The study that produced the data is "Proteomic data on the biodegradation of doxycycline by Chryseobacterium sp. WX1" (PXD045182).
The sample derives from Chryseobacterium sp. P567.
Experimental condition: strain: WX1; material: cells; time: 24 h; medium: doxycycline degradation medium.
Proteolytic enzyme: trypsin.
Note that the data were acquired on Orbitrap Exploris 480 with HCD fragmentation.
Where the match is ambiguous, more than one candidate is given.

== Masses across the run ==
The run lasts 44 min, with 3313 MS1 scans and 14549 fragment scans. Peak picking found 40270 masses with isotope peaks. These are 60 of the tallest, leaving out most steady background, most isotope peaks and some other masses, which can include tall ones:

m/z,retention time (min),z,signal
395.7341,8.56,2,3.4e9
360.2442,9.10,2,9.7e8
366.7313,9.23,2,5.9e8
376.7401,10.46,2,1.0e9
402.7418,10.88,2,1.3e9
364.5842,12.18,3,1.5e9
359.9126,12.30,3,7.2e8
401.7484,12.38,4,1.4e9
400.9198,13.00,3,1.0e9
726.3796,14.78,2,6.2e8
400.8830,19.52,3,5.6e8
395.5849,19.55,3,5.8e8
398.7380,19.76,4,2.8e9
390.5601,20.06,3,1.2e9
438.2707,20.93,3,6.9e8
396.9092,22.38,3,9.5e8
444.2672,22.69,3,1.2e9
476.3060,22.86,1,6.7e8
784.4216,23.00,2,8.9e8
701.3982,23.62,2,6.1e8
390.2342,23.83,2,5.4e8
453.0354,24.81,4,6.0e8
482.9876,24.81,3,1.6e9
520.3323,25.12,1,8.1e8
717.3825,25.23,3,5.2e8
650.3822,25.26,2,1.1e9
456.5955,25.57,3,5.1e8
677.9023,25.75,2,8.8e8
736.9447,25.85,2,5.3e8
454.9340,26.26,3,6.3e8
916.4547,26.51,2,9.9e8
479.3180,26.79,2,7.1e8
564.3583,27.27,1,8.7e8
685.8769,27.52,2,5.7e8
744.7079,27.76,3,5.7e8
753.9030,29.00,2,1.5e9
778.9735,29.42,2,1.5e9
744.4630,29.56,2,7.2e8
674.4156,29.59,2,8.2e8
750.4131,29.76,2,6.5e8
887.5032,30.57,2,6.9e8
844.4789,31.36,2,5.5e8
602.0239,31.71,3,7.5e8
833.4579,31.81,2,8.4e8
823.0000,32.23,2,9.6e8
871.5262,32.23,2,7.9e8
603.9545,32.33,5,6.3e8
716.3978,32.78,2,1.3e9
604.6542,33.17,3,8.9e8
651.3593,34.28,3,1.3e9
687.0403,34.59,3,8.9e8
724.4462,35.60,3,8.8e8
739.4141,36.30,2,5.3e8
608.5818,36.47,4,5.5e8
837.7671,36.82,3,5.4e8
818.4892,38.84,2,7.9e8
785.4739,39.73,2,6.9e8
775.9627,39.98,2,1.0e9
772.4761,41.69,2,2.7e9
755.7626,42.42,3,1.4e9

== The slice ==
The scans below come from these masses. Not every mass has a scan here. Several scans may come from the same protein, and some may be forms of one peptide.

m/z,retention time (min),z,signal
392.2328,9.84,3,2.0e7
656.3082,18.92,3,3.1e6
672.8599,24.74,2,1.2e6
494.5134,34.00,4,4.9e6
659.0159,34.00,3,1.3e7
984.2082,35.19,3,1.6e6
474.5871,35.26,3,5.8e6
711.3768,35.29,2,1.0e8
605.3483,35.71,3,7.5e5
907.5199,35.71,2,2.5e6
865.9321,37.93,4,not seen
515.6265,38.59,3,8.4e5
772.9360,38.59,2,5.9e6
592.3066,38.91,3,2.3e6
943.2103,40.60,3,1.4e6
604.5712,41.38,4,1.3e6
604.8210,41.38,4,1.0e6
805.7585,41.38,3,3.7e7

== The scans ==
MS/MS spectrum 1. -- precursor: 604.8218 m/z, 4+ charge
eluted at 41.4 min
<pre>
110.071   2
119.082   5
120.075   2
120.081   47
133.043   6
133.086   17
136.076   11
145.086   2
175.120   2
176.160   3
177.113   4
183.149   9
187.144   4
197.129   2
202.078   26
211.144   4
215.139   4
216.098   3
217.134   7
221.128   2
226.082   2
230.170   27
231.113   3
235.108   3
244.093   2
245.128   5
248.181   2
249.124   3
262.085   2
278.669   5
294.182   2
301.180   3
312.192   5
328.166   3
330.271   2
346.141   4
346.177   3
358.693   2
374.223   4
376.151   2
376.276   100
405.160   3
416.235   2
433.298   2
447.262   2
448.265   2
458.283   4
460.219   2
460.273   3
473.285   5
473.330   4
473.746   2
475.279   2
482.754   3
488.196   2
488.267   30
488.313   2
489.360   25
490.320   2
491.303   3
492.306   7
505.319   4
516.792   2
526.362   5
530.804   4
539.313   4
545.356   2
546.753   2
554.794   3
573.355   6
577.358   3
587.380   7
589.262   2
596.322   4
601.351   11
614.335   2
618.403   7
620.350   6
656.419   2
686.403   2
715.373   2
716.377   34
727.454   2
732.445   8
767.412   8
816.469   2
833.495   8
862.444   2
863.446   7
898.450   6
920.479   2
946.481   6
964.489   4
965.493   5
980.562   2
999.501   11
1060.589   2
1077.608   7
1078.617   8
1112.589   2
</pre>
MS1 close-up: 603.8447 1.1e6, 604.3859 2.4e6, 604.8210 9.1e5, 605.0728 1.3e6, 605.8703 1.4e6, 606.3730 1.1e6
Peak identities:
- y1 +K(tmt), 376.276
- y2 +L, 489.360
- y3 +E, 618.403
- y4 +N, 732.445
- y5 +T, 833.495
- y6 +F, 980.562
- y7 +P, 1077.608
- y7(2+), 539.313
- y14(4+), 482.754
- b2 +(tmt)-GS, 374.223
- b3 +N, 488.267
- b4 +I, 601.351
- b5 +D, 716.377
- b6 +F, 863.446
- b7 +T, 964.489
- y5-17, 816.469
- y7-17, 1060.589
- b7-18, 946.481
- a3, 460.273
- a4, 573.355
- internal TL-28, 187.144
- internal TL-18, 197.129
- internal TL, 215.139
- internal TN, 216.098
- internal PF-28, 217.134
- internal FT-28, 221.128
- internal NE-18, 226.082
- internal FT-18, 231.113
- internal NE, 244.093
- internal PF, 245.128
- internal FT, 249.124
- internal TC(cam), 262.085
- internal PFT-18, 328.166
- internal PFT, 346.177
- internal C(cam)PF, 405.160
- internal PFTN, 460.219
- internal PFTNE, 589.262
- imm(F), 120.081
- imm(C(cam)), 133.043
- cleaved tag, 230.170
- b7 M+1, 965.493
- y7 M+1, 1078.617
Best match: (tmt)-GSNIDFTLTC(cam)PFTNELK(tmt) as its M+1 isotope
Probability: 0.99

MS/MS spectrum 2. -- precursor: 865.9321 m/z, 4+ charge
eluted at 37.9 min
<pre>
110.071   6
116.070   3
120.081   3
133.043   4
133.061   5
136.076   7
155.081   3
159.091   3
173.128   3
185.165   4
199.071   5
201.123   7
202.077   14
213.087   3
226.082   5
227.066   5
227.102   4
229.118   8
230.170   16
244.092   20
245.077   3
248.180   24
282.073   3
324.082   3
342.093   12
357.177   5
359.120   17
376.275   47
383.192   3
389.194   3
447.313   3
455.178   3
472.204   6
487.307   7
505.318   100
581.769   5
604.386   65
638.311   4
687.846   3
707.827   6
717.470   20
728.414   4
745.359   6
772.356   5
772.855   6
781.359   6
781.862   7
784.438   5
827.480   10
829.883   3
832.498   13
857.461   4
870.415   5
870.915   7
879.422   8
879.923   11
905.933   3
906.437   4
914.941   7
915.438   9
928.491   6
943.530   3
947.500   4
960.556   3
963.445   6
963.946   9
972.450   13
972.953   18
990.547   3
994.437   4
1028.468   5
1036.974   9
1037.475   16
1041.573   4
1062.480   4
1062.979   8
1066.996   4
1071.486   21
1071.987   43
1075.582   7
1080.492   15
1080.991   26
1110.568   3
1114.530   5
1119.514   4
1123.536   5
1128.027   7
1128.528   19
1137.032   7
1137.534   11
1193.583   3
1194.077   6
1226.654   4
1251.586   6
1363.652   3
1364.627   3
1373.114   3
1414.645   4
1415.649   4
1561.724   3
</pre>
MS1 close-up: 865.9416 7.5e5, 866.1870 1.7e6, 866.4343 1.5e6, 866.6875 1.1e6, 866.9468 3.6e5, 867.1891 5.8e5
Peak identities:
- y1 +K(tmt), 376.275
- y2 +E, 505.318
- y3 +V, 604.386
- y4 +L, 717.470
- y5 +D, 832.498
- y6 +Q, 960.556
- y7 +D, 1075.582
- b10, 1414.645
- b10(2+), 707.827
- b11 +F, 1561.724
- b11(2+), 781.359
- b12(2+) +P, 829.883
- b13(2+) +V, 879.422
- b14(2+) +A, 914.941
- b15(2+) +D, 972.450
- b16(2+) +E, 1036.974
- b17(2+) +S, 1080.492
- b18(2+) +L, 1137.032
- b19(2+) +I, 1193.583
- y2-18, 487.307
- y6-17, 943.530
- b11-18(2+), 772.356
- b13-18(2+), 870.415
- b13-17(2+), 870.915
- b14-18(2+), 905.933
- b15-18(2+), 963.445
- b15-17(2+), 963.946
- b16-17(2+), 1028.468
- b17-18(2+), 1071.486
- b17-17(2+), 1071.987
- b18-18(2+), 1128.027
- b18-17(2+), 1128.528
- internal SL-28, 173.128
- internal SL, 201.123
- internal DE-18, 227.066
- internal ID, 229.118
- internal DQ, 244.092
- internal DE, 245.077
- internal IDQ, 357.177
- internal DQD, 359.120
- internal PVAD, 383.192
- internal IDQD, 472.204
- imm(H), 110.071
- imm(F), 120.081
- imm(C(cam)), 133.043
- cleaved tag, 230.170
- b11-18(2+) M+1, 772.855
- b11(2+) M+1, 781.862
- b13(2+) M+1, 879.923
- b14-18(2+) M+1, 906.437
- b14(2+) M+1, 915.438
- b15(2+) M+1, 972.953
- b16(2+) M+1, 1037.475
- b17(2+) M+1, 1080.991
- b18(2+) M+1, 1137.534
- b19(2+) M+1, 1194.077
- b10 M+1, 1415.649
Best match: (tmt)-ENC(cam)ESVHLTDFPVADESLIDQDLVEK(tmt)
Probability: 0.99

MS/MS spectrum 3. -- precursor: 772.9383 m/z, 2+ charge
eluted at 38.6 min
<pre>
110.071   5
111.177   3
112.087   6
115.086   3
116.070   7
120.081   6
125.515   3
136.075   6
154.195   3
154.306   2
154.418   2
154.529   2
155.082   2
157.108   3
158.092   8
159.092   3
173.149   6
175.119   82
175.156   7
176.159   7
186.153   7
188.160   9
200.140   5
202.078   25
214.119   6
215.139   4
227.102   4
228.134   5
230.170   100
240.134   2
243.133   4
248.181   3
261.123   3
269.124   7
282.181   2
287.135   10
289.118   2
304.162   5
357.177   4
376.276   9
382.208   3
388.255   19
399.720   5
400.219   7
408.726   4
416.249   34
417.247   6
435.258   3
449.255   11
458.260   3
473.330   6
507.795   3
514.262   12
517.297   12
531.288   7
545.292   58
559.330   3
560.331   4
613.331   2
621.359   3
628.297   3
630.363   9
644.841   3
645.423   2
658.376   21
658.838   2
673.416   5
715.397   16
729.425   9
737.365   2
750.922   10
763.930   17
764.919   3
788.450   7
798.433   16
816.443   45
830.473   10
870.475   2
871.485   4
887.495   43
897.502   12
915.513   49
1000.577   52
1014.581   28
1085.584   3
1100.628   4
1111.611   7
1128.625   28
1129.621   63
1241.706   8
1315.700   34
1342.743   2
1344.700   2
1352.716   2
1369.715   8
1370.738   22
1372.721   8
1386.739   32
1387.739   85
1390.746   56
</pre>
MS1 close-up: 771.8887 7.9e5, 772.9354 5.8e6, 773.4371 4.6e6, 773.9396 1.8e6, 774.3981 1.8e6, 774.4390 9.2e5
Peak identities:
- y1 +R, 175.119
- y2 +E, 304.162
- y3 +L, 417.247
- y4 +N, 531.288
- y5 +V, 630.363
- y6 +V, 729.425
- y7 +T, 830.473
- y8 +G, 887.495
- y9 +L, 1000.577
- y10 +E, 1129.621
- b1 +(tmt)-W, 416.249
- b2 +E, 545.292
- b3 +L, 658.376
- b4 +G, 715.397
- b5 +T, 816.443
- b6 +V, 915.513
- b7 +V, 1014.581
- b8 +N, 1128.625
- b9 +L, 1241.706
- y1-18, 157.108
- y1-17, 158.092
- y2-17, 287.135
- y3-17, 400.219
- y4-17, 514.262
- y5-17, 613.331
- y8-17, 870.475
- b5-18, 798.433
- b6-18, 897.502
- a1, 388.255
- a2, 517.297
- a5, 788.450
- a8, 1100.628
- parent-18(2+), 763.930
- internal NL-28, 200.140
- internal VN, 214.119
- internal EL-28, 215.139
- internal NL, 228.134
- internal EL, 243.133
- internal NLE, 357.177
- imm(R-17), 112.087
- imm(W), 159.092
- cleaved tag, 230.170
Best match: (tmt)-WELGTVVNLER
Probability: 0.99

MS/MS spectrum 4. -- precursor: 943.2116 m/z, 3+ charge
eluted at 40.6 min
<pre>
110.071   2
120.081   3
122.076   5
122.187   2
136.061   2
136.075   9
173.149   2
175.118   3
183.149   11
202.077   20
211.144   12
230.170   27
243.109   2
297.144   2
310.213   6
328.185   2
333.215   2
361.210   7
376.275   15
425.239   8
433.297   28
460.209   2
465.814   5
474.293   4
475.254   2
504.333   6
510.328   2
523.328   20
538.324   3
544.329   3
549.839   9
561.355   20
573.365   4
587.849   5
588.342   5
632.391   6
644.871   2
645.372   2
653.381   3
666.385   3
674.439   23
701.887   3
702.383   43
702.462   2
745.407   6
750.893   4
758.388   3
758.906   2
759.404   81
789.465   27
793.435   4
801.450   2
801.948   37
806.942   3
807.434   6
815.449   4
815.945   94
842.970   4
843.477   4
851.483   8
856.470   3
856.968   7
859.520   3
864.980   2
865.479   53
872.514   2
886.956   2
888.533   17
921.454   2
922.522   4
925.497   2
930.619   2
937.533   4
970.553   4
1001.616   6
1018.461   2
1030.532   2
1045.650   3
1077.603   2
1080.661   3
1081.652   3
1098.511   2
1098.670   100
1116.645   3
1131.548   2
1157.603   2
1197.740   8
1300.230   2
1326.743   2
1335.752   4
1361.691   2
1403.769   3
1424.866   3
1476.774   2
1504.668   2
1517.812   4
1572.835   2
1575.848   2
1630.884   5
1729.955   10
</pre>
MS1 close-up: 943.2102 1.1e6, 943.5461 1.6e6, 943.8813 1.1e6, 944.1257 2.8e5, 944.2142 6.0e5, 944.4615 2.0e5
Peak identities:
- y1 +K(tmt), 376.275
- y2 +G, 433.297
- y3 +Q, 561.355
- y4 +L, 674.439
- y5 +D, 789.465
- y6 +V, 888.533
- y7 +L, 1001.616
- y8 +P, 1098.670
- y8(2+), 549.839
- y9 +V, 1197.740
- y11 +NL, 1424.866
- b1 +(tmt)-M, 361.210
- b2 +L, 474.293
- b3 +V, 573.365
- b4 +K(tmt), 930.619
- b4(2+), 465.814
- b5 +D, 1045.650
- b5(2+), 523.328
- b6(2+) +E, 587.849
- b7(2+) +N, 644.871
- b8 +D, 1403.769
- b8(2+), 702.383
- b9 +N, 1517.812
- b9(2+), 759.404
- b10 +L, 1630.884
- b10(2+), 815.945
- b11 +V, 1729.955
- b11(2+), 865.479
- b13(2+) +PL, 970.553
- b15(2+) +VD, 1077.603
- y3-17, 544.329
- y8-18, 1080.661
- y8-17, 1081.652
- b9-17(2+), 750.893
- b10-18(2+), 806.942
- b10-17(2+), 807.434
- b11-18(2+), 856.470
- b11-17(2+), 856.968
- a1, 333.215
- parent-17(3+), 937.533
- internal PL-28, 183.149
- internal PL, 211.144
- internal LVP, 310.213
- internal LVD, 328.185
- internal PLVD, 425.239
- internal PLVDL, 538.324
- internal PLVDLQ, 666.385
- cleaved tag, 230.170
- b7(2+) M+1, 645.372
Best match: (tmt)-MLVK(tmt)DENDNLVPLVDLQGK(tmt)
Probability: 0.99

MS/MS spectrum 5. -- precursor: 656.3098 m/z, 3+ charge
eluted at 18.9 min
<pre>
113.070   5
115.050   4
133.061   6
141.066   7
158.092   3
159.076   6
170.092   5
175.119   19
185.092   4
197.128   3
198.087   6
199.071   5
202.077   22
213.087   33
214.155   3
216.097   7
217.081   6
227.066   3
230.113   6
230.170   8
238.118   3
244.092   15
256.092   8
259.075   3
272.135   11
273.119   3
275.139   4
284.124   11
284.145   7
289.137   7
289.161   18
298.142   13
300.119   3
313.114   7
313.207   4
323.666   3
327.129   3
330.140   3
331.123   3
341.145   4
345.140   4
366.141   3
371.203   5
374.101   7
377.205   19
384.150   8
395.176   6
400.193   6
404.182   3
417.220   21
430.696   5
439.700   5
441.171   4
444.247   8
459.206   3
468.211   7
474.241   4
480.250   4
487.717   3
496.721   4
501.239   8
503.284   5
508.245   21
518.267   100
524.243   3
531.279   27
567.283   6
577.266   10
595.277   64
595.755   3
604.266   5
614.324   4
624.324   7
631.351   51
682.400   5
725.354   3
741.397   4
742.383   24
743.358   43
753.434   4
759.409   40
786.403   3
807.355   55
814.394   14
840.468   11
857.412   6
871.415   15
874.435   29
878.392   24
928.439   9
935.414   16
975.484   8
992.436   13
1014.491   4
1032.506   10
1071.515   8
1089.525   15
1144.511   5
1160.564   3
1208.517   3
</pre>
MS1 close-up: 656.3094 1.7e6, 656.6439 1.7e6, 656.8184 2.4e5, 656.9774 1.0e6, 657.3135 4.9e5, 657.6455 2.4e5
Peak identities:
- y1 +R, 175.119
- y2 +N, 289.161
- y3 +Q, 417.220
- y4 +T, 518.267
- y5 +I, 631.351
- y6 +Q, 759.409
- y7 +D, 874.435
- y8 +T, 975.484
- y9 +G, 1032.506
- y10 +G, 1089.525
- y11 +A, 1160.564
- b1 +(tmt)-M(ox), 377.205
- b2 +M, 508.245
- b3 +S, 595.277
- b5 +PD, 807.355
- b6 +A, 878.392
- b7 +G, 935.414
- b8 +G, 992.436
- b10 +TD, 1208.517
- y1-17, 158.092
- y2-17, 272.135
- y3-17, 400.193
- y4-17, 501.239
- y5-17, 614.324
- y6-18, 741.397
- y6-17, 742.383
- y6-18(2+), 371.203
- y7-17, 857.412
- y9-18, 1014.491
- y10-18, 1071.515
- b2-64, 444.247
- b3-64, 531.279
- b3-18, 577.266
- b5-64, 743.358
- b6-64, 814.394
- b7-64, 871.415
- b8-64, 928.439
- b10-64, 1144.511
- a2, 480.250
- a3, 567.283
- internal GG, 115.050
- internal GT-18, 141.066
- internal GT, 159.076
- internal SP, 185.092
- internal GGT-18, 198.087
- internal TD-18, 199.071
- internal PD, 213.087
- internal GGT, 216.097
- internal TD, 217.081
- internal TQ, 230.113
- internal DQ, 244.092
- internal PDA, 284.124
- internal SPD, 300.119
- internal TDQ-18, 327.129
- internal GGTD, 331.123
- internal PDAG, 341.145
- internal TDQ, 345.140
- cleaved tag, 230.170
Best match: (tmt)-M(ox)MSPDAGGTDQITQNR
Probability: 0.95

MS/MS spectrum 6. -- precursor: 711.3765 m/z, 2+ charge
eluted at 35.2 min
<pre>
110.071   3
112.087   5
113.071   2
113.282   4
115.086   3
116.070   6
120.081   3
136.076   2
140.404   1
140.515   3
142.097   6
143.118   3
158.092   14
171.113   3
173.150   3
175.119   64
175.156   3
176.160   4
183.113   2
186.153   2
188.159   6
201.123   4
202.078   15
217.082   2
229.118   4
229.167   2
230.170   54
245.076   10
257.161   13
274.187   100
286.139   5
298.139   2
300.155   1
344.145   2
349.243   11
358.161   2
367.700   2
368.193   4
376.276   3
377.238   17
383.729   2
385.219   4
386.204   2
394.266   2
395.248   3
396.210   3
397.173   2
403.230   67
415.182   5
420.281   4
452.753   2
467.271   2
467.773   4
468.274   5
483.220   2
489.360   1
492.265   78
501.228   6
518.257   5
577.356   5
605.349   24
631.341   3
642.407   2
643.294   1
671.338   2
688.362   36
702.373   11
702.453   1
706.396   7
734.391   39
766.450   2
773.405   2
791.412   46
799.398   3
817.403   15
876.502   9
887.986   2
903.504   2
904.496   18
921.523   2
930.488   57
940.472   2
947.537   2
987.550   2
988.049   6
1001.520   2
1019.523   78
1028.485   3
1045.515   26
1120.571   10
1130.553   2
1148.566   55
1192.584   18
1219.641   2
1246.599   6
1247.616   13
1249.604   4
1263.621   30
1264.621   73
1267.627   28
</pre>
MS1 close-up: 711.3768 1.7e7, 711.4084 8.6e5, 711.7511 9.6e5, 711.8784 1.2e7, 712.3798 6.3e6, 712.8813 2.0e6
Peak identities:
- y1 +R, 175.119
- y2 +V, 274.187
- y3 +E, 403.230
- y4 +D, 518.257
- y5 +I, 631.341
- y6 +G, 688.362
- y7 +E, 817.403
- y8 +I, 930.488
- y9 +D, 1045.515
- b1 +(tmt)-F, 377.238
- b2 +D, 492.265
- b3 +I, 605.349
- b4 +E, 734.391
- b5 +G, 791.412
- b6 +I, 904.496
- b7 +D, 1019.523
- b8 +E, 1148.566
- y1-17, 158.092
- y2-17, 257.161
- y3-18, 385.219
- y3-17, 386.204
- y4-17, 501.228
- y6-17, 671.338
- y7-18, 799.398
- y9-17, 1028.485
- b5-18, 773.405
- b7-18, 1001.520
- b8-18, 1130.553
- a1, 349.243
- a3, 577.356
- a4, 706.396
- a6, 876.502
- a8, 1120.571
- parent-18(2+), 702.373
- internal GI-28, 143.118
- internal GI, 171.113
- internal DI-28, 201.123
- internal DE-28, 217.082
- internal DI, 229.118
- internal DE, 245.076
- internal GID, 286.139
- internal IEG, 300.155
- internal DEV, 344.145
- internal DIE, 358.161
- internal DIEG, 415.182
- imm(R-17), 112.087
- imm(F), 120.081
- cleaved tag, 230.170
Best match: (tmt)-FDIEGIDEVR
Probability: 0.99

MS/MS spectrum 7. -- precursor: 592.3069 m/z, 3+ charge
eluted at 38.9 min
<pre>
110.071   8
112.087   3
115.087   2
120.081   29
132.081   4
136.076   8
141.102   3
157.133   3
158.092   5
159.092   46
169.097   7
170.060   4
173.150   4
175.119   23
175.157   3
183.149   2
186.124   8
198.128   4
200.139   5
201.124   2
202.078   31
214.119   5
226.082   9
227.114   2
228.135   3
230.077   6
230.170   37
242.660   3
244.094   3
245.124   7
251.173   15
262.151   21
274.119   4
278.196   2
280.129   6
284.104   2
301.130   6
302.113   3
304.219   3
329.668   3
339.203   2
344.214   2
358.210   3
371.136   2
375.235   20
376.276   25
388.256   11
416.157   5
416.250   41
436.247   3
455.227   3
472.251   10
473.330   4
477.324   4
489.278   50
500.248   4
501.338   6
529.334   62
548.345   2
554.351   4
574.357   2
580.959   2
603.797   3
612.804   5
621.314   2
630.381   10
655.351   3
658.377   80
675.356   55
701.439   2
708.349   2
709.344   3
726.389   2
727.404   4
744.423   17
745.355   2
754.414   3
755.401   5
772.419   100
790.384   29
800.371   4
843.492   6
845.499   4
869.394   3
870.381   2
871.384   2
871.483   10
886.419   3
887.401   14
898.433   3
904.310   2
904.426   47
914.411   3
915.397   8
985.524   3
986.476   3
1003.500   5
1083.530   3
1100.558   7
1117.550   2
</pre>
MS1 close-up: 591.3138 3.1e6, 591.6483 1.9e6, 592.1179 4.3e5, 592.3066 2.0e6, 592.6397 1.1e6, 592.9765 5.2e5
Peak identities:
- y1 +R, 175.119
- y2 +S, 262.151
- y3 +L, 375.235
- y4 +N, 489.278
- y5 +W, 675.356
- y6 +D, 790.384
- y7 +N, 904.426
- y8 +V, 1003.500
- b1 +(tmt)-W, 416.250
- b2 +L, 529.334
- b3 +E, 658.377
- b4 +N, 772.419
- b5 +V, 871.483
- b6 +N, 985.524
- b7 +D, 1100.558
- y1-17, 158.092
- y2-17, 245.124
- y3-17, 358.210
- y4-17, 472.251
- y5-17(2+), 329.668
- y7-18, 886.419
- y7-17, 887.401
- y8-17, 986.476
- b4-18, 754.414
- b7-17, 1083.530
- a1, 388.256
- a2, 501.338
- a3, 630.381
- a4, 744.423
- a5, 843.492
- internal NV-28, 186.124
- internal NL-28, 200.139
- internal LS, 201.124
- internal NV, 214.119
- internal EN-18, 226.082
- internal NL, 228.135
- internal ND, 230.077
- internal EN, 244.094
- internal DW-28, 274.119
- internal WN, 301.130
- internal DW, 302.113
- internal NDW, 416.157
- imm(R-17), 112.087
- imm(W), 159.092
- cleaved tag, 230.170
Best match: (tmt)-WLENVNDWNLSR
Probability: 0.70
Runners-up: (tmt)-WIENVNDWNLSR (0.30)

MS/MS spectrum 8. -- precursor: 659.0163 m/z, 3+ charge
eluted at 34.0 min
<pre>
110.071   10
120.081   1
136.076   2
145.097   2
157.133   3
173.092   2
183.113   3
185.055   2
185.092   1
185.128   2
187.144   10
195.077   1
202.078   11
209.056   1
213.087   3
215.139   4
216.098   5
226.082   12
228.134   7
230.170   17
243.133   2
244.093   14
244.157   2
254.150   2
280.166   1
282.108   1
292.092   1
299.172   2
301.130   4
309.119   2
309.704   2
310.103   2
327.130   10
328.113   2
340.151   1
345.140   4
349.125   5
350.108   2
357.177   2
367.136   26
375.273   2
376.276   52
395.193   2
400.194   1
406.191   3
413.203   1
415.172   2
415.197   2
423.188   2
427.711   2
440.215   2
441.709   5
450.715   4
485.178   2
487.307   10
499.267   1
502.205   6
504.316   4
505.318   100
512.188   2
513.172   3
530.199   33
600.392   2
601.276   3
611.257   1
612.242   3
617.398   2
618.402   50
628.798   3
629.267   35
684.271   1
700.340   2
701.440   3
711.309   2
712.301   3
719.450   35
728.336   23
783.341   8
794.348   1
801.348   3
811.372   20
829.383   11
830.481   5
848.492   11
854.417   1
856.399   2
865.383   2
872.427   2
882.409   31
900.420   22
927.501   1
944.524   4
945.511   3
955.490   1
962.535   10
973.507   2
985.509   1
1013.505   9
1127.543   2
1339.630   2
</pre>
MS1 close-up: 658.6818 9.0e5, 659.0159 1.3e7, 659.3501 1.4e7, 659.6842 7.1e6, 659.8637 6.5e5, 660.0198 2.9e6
Peak identities:
- y1 +K(tmt), 376.276
- y2 +E, 505.318
- y3 +L, 618.402
- y3(2+), 309.704
- y4 +T, 719.450
- y5 +E, 848.492
- y6 +N, 962.535
- b3 +DNH, 367.136
- b4 +Y, 530.199
- b5 +V, 629.267
- b6 +V, 728.336
- b7 +T, 829.383
- b7(2+), 415.197
- b8 +A, 900.420
- b8(2+), 450.715
- b9 +I, 1013.505
- b10 +N, 1127.543
- b11(2+) +E, 628.798
- y2-18, 487.307
- y2-18(2+), 244.157
- y3-18, 600.392
- y4-18, 701.440
- y5-18, 830.481
- y6-18, 944.524
- y6-17, 945.511
- b3-18, 349.125
- b3-17, 350.108
- b4-18, 512.188
- b4-17, 513.172
- b5-18, 611.257
- b5-17, 612.242
- b6-17, 711.309
- b7-18, 811.372
- b7-18(2+), 406.191
- b8-18, 882.409
- b8-18(2+), 441.709
- b12-18, 1339.630
- a4, 502.205
- a5, 601.276
- a6, 700.340
- a8, 872.427
- a9, 985.509
- internal TA-28, 145.097
- internal AI-28, 157.133
- internal TA, 173.092
- internal AI, 185.128
- internal TL-28, 187.144
- internal TL, 215.139
- internal NE-28, 216.098
- internal NE-18, 226.082
- internal IN, 228.134
- internal LE, 243.133
- internal NE, 244.093
- internal AIN, 299.172
- internal HY, 301.130
- internal NET-18, 327.130
- internal NET, 345.140
- internal INE, 357.177
- internal NHY, 415.172
- internal HYVV, 499.267
- imm(H), 110.071
- imm(Y), 136.076
- cleaved tag, 230.170
Best match: DNHYVVTAINETLEK(tmt)
Probability: 0.99

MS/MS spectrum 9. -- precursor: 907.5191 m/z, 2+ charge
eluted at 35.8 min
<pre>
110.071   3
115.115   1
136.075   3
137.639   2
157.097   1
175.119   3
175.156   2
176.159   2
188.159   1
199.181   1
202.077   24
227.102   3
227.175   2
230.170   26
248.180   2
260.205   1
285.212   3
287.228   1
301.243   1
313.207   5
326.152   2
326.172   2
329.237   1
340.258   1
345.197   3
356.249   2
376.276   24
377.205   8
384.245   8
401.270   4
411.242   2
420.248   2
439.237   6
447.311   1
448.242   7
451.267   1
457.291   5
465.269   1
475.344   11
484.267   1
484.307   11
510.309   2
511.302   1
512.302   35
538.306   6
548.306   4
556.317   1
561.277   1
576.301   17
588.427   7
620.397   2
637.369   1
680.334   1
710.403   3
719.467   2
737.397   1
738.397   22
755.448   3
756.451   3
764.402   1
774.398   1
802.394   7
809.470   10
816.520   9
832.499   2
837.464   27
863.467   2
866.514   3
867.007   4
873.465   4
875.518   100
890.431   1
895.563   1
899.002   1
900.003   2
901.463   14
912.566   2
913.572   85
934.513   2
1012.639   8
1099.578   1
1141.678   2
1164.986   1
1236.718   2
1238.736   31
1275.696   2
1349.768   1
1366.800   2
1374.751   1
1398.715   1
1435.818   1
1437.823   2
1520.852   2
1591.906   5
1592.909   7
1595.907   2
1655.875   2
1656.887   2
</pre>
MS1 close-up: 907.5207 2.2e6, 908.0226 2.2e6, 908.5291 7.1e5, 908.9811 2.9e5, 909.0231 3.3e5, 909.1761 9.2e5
Peak identities:
- y1 +K(tmt), 376.276
- y2 +V, 475.344
- y3 +L, 588.427
- y4 +M, 719.467
- y5 +P, 816.520
- y6 +P, 913.572
- y6(2+), 457.291
- y7 +V, 1012.639
- y8 +E, 1141.678
- y9 +P, 1238.736
- y10 +Q, 1366.800
- y11 +A, 1437.823
- b1 +(tmt)-M(ox), 377.205
- b2 +A, 448.242
- b3 +Q, 576.301
- b5 +PE, 802.394
- b6 +V, 901.463
- y10-17, 1349.768
- b2-64, 384.245
- b3-64, 512.302
- b5-64, 738.397
- b6-64, 837.464
- b7-64, 934.513
- b10-64, 1275.696
- a2, 420.248
- a3, 548.306
- a5, 774.398
- a6, 873.465
- parent-64(2+), 875.518
- parent-17(2+), 899.002
- internal PPM, 326.152
- internal PEV, 326.172
- internal PPML, 439.237
- internal PPMLV, 538.306
- cleaved tag, 230.170
Best match: (tmt)-M(ox)AQPEVPPMLVK(tmt)
Probability: 0.99

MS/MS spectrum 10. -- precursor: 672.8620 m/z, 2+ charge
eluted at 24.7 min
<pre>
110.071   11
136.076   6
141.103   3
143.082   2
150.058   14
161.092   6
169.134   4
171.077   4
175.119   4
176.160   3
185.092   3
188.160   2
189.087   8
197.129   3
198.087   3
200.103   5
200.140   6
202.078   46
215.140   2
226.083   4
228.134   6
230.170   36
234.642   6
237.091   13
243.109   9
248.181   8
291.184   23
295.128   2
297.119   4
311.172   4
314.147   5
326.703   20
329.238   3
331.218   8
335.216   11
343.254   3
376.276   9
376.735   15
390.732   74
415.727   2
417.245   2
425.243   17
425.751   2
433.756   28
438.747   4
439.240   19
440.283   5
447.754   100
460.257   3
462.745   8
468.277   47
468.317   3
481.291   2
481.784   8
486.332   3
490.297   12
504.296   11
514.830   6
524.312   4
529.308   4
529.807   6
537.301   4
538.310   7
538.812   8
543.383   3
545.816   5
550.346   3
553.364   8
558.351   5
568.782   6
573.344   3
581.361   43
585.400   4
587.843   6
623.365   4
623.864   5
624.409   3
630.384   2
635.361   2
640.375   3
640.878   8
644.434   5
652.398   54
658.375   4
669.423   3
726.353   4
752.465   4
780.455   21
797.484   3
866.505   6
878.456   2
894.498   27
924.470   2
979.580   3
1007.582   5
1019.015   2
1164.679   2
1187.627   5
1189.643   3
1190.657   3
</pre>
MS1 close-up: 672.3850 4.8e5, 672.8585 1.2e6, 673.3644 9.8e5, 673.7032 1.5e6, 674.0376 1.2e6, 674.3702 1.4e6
Peak identities:
- y1 +M, 150.058
- y2 +S, 237.091
- b1 +(tmt)-T, 331.218
- b2 +H, 468.277
- b3 +L, 581.361
- b4 +A, 652.398
- b5 +Q, 780.455
- b5(2+), 390.732
- b6 +N, 894.498
- b6(2+), 447.754
- b7 +I, 1007.582
- b7(2+), 504.296
- b6-18(2+), 438.747
- b6-17(2+), 439.240
- b8-18(2+), 545.816
- a2, 440.283
- a3, 553.364
- a5, 752.465
- a6, 866.505
- internal TS-28, 161.092
- internal TS-18, 171.077
- internal TS, 189.087
- internal IT-18, 197.129
- internal AQ, 200.103
- internal NI-28, 200.140
- internal IT, 215.140
- internal NI, 228.134
- internal QN, 243.109
- internal AQN, 314.147
- imm(H), 110.071
- cleaved tag, 230.170
Best match: (tmt)-THLAQNITSM
Probability: 0.99

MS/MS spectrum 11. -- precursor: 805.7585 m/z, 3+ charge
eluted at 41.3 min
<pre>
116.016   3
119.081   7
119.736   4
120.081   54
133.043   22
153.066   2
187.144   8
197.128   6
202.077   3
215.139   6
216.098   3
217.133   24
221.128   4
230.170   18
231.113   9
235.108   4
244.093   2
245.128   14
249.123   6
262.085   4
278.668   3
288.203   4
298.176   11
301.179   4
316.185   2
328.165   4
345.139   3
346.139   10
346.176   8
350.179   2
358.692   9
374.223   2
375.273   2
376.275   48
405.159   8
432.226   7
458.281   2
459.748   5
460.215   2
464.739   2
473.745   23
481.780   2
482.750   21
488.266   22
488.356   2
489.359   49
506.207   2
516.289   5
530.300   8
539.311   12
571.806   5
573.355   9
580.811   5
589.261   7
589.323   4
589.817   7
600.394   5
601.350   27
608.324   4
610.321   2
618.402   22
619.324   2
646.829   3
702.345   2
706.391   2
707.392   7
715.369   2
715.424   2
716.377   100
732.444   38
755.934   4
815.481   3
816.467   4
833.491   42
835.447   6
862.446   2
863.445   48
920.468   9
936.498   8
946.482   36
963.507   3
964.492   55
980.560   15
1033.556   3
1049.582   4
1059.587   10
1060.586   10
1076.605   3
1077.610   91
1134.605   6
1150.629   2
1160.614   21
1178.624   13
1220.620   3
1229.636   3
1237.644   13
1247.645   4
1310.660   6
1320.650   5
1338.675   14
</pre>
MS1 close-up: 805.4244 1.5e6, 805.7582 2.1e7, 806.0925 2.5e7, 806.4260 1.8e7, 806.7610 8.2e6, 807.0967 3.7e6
Peak identities:
- y1 +K(tmt), 376.275
- y2 +L, 489.359
- y3 +E, 618.402
- y4 +N, 732.444
- y5 +T, 833.491
- y6 +F, 980.560
- y7 +P, 1077.610
- y7(2+), 539.311
- y8 +C(cam), 1237.644
- y8(2+), 619.324
- b2 +(tmt)-GS, 374.223
- b3 +N, 488.266
- b4 +I, 601.350
- b5 +D, 716.377
- b6 +F, 863.445
- b7 +T, 964.492
- b9 +LT, 1178.624
- y3-18, 600.394
- y4-17, 715.424
- y5-18, 815.481
- y5-17, 816.467
- y6-18(2+), 481.780
- y7-17, 1060.586
- y7-18(2+), 530.300
- y8-17, 1220.620
- y8-18(2+), 610.321
- b7-18, 946.482
- b9-18, 1160.614
- b10-18, 1320.650
- a4, 573.355
- a6, 835.447
- a7, 936.498
- a9, 1150.629
- internal TL-28, 187.144
- internal TL-18, 197.128
- internal TL, 215.139
- internal TN, 216.098
- internal PF-28, 217.133
- internal FT-28, 221.128
- internal FT-18, 231.113
- internal NE, 244.093
- internal PF, 245.128
- internal FT, 249.123
- internal TC(cam), 262.085
- internal TLT-18, 298.176
- internal TLT, 316.185
- internal PFT-18, 328.165
- internal TNE, 345.139
- internal PFT, 346.176
- internal C(cam)PF, 405.159
- internal TC(cam)PF, 506.207
- internal PFTNE, 589.261
- internal PFTNEL, 702.345
- imm(F), 120.081
- imm(C(cam)), 133.043
- cleaved tag, 230.170
Best match: (tmt)-GSNIDFTLTC(cam)PFTNELK(tmt)
Probability: 0.99

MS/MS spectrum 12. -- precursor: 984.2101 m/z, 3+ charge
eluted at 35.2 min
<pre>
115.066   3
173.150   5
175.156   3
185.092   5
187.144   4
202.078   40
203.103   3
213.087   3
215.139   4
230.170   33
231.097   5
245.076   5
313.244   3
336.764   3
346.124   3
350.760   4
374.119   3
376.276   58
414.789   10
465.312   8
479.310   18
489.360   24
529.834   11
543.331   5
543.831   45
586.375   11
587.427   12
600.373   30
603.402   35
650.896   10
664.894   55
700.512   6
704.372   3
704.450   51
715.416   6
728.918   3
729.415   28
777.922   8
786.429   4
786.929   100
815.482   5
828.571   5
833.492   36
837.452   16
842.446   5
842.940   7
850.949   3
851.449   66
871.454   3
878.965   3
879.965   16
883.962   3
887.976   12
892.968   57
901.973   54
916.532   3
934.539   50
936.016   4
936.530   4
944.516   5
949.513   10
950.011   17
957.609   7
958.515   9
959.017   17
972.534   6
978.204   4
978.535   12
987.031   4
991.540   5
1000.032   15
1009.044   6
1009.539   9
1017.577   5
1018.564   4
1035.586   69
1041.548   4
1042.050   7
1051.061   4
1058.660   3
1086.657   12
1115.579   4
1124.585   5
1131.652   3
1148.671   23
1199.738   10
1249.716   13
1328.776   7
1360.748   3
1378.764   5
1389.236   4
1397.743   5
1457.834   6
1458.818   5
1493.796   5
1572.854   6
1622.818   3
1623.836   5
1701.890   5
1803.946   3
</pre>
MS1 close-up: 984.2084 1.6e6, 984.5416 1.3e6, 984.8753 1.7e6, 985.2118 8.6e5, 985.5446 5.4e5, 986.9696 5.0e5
Peak identities:
- y1 +K(tmt), 376.276
- y2 +L, 489.360
- y3 +N, 603.402
- y4 +T, 704.450
- y5 +E, 833.492
- y6 +T, 934.539
- y7 +T, 1035.586
- y8 +L, 1148.671
- y9 +T, 1249.716
- y10 +E, 1378.764
- y11 +D, 1493.796
- y12 +E, 1622.818
- b1 +(tmt)-K(tmt), 587.427
- b2 +L, 700.512
- b2(2+), 350.760
- b3 +Q, 828.571
- b3(2+), 414.789
- b4 +E, 957.609
- b4(2+), 479.310
- b5 +E, 1086.657
- b5(2+), 543.831
- b6 +L, 1199.738
- b6(2+), 600.373
- b7 +E, 1328.776
- b7(2+), 664.894
- b8 +E, 1457.834
- b8(2+), 729.415
- b9 +D, 1572.854
- b9(2+), 786.929
- b10 +E, 1701.890
- b10(2+), 851.449
- b11(2+) +T, 901.973
- b12(2+) +L, 958.515
- b13(2+) +T, 1009.044
- y3-17, 586.375
- y5-18, 815.482
- y6-18, 916.532
- y7-18, 1017.577
- y7-17, 1018.564
- y8-17, 1131.652
- y10-18, 1360.748
- b9-18(2+), 777.922
- b10-18(2+), 842.446
- b10-17(2+), 842.940
- b11-18(2+), 892.968
- b12-18(2+), 949.513
- b12-17(2+), 950.011
- b13-18(2+), 1000.032
- b15-17(2+), 1115.579
- a5, 1058.660
- parent-18(3+), 978.204
- parent-17(3+), 978.535
- internal TT-18, 185.092
- internal TL-28, 187.144
- internal TT, 203.103
- internal ET-18, 213.087
- internal TL, 215.139
- internal ET, 231.097
- internal ED, 245.076
- internal DET, 346.124
- internal EED, 374.119
- cleaved tag, 230.170
- b12(2+) M+1, 959.017
- b13(2+) M+1, 1009.539
Best match: (tmt)-K(tmt)LQEELEEDETLTTETNLK(tmt)
Probability: 0.99

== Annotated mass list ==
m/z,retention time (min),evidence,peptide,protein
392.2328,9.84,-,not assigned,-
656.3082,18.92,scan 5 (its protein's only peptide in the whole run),(tmt)-M(ox)MSPDAGGTDQITQNR,Vgr family protein (A0A411DJ85) (rests on one peptide)
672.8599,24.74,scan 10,(tmt)-THLAQNITSM,ileS
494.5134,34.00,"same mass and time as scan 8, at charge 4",DNHYVVTAINETLEK(tmt),Riboflavin synthase (A0A411DHX6)
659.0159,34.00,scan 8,DNHYVVTAINETLEK(tmt),Riboflavin synthase (A0A411DHX6)
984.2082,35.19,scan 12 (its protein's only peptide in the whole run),(tmt)-K(tmt)LQEELEEDETLTTETNLK(tmt),Acyl carrier protein (A0A411DR65) (rests on one peptide)
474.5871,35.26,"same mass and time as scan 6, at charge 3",(tmt)-FDIEGIDEVR,ileS
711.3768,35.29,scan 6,(tmt)-FDIEGIDEVR,ileS
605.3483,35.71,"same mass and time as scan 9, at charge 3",(tmt)-M(ox)AQPEVPPMLVK(tmt),ileS
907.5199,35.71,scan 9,(tmt)-M(ox)AQPEVPPMLVK(tmt),ileS
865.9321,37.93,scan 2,(tmt)-ENC(cam)ESVHLTDFPVADESLIDQDLVEK(tmt),a variant or close relative of ileS
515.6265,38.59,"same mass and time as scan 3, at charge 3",(tmt)-WELGTVVNLER,Riboflavin synthase (A0A411DHX6)
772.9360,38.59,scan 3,(tmt)-WELGTVVNLER,Riboflavin synthase (A0A411DHX6)
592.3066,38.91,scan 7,(tmt)-WLENVNDWNLSR (I or L uncertain),ileS
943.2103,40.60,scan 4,(tmt)-MLVK(tmt)DENDNLVPLVDLQGK(tmt),ileS
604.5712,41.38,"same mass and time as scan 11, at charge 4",(tmt)-GSNIDFTLTC(cam)PFTNELK(tmt),Riboflavin synthase (A0A411DHX6)
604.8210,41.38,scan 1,(tmt)-GSNIDFTLTC(cam)PFTNELK(tmt) as its M+1 isotope,Riboflavin synthase (A0A411DHX6)
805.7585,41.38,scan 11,(tmt)-GSNIDFTLTC(cam)PFTNELK(tmt),Riboflavin synthase (A0A411DHX6)

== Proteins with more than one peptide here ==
- Scans 1, 3, 8 and 11: 3 peptides of Riboflavin synthase (EU348_01790, A0A411DHX6, Chryseobacterium indologenes). These scans cover residues 19-35, 54-68 and 74-84 of its 194 residues.
- Scans 2, 4, 6, 7, 9 and 10: 6 peptides of Isoleucine--tRNA ligase (ileS, A0A411DNW4, Chryseobacterium indologenes) or of its close relatives.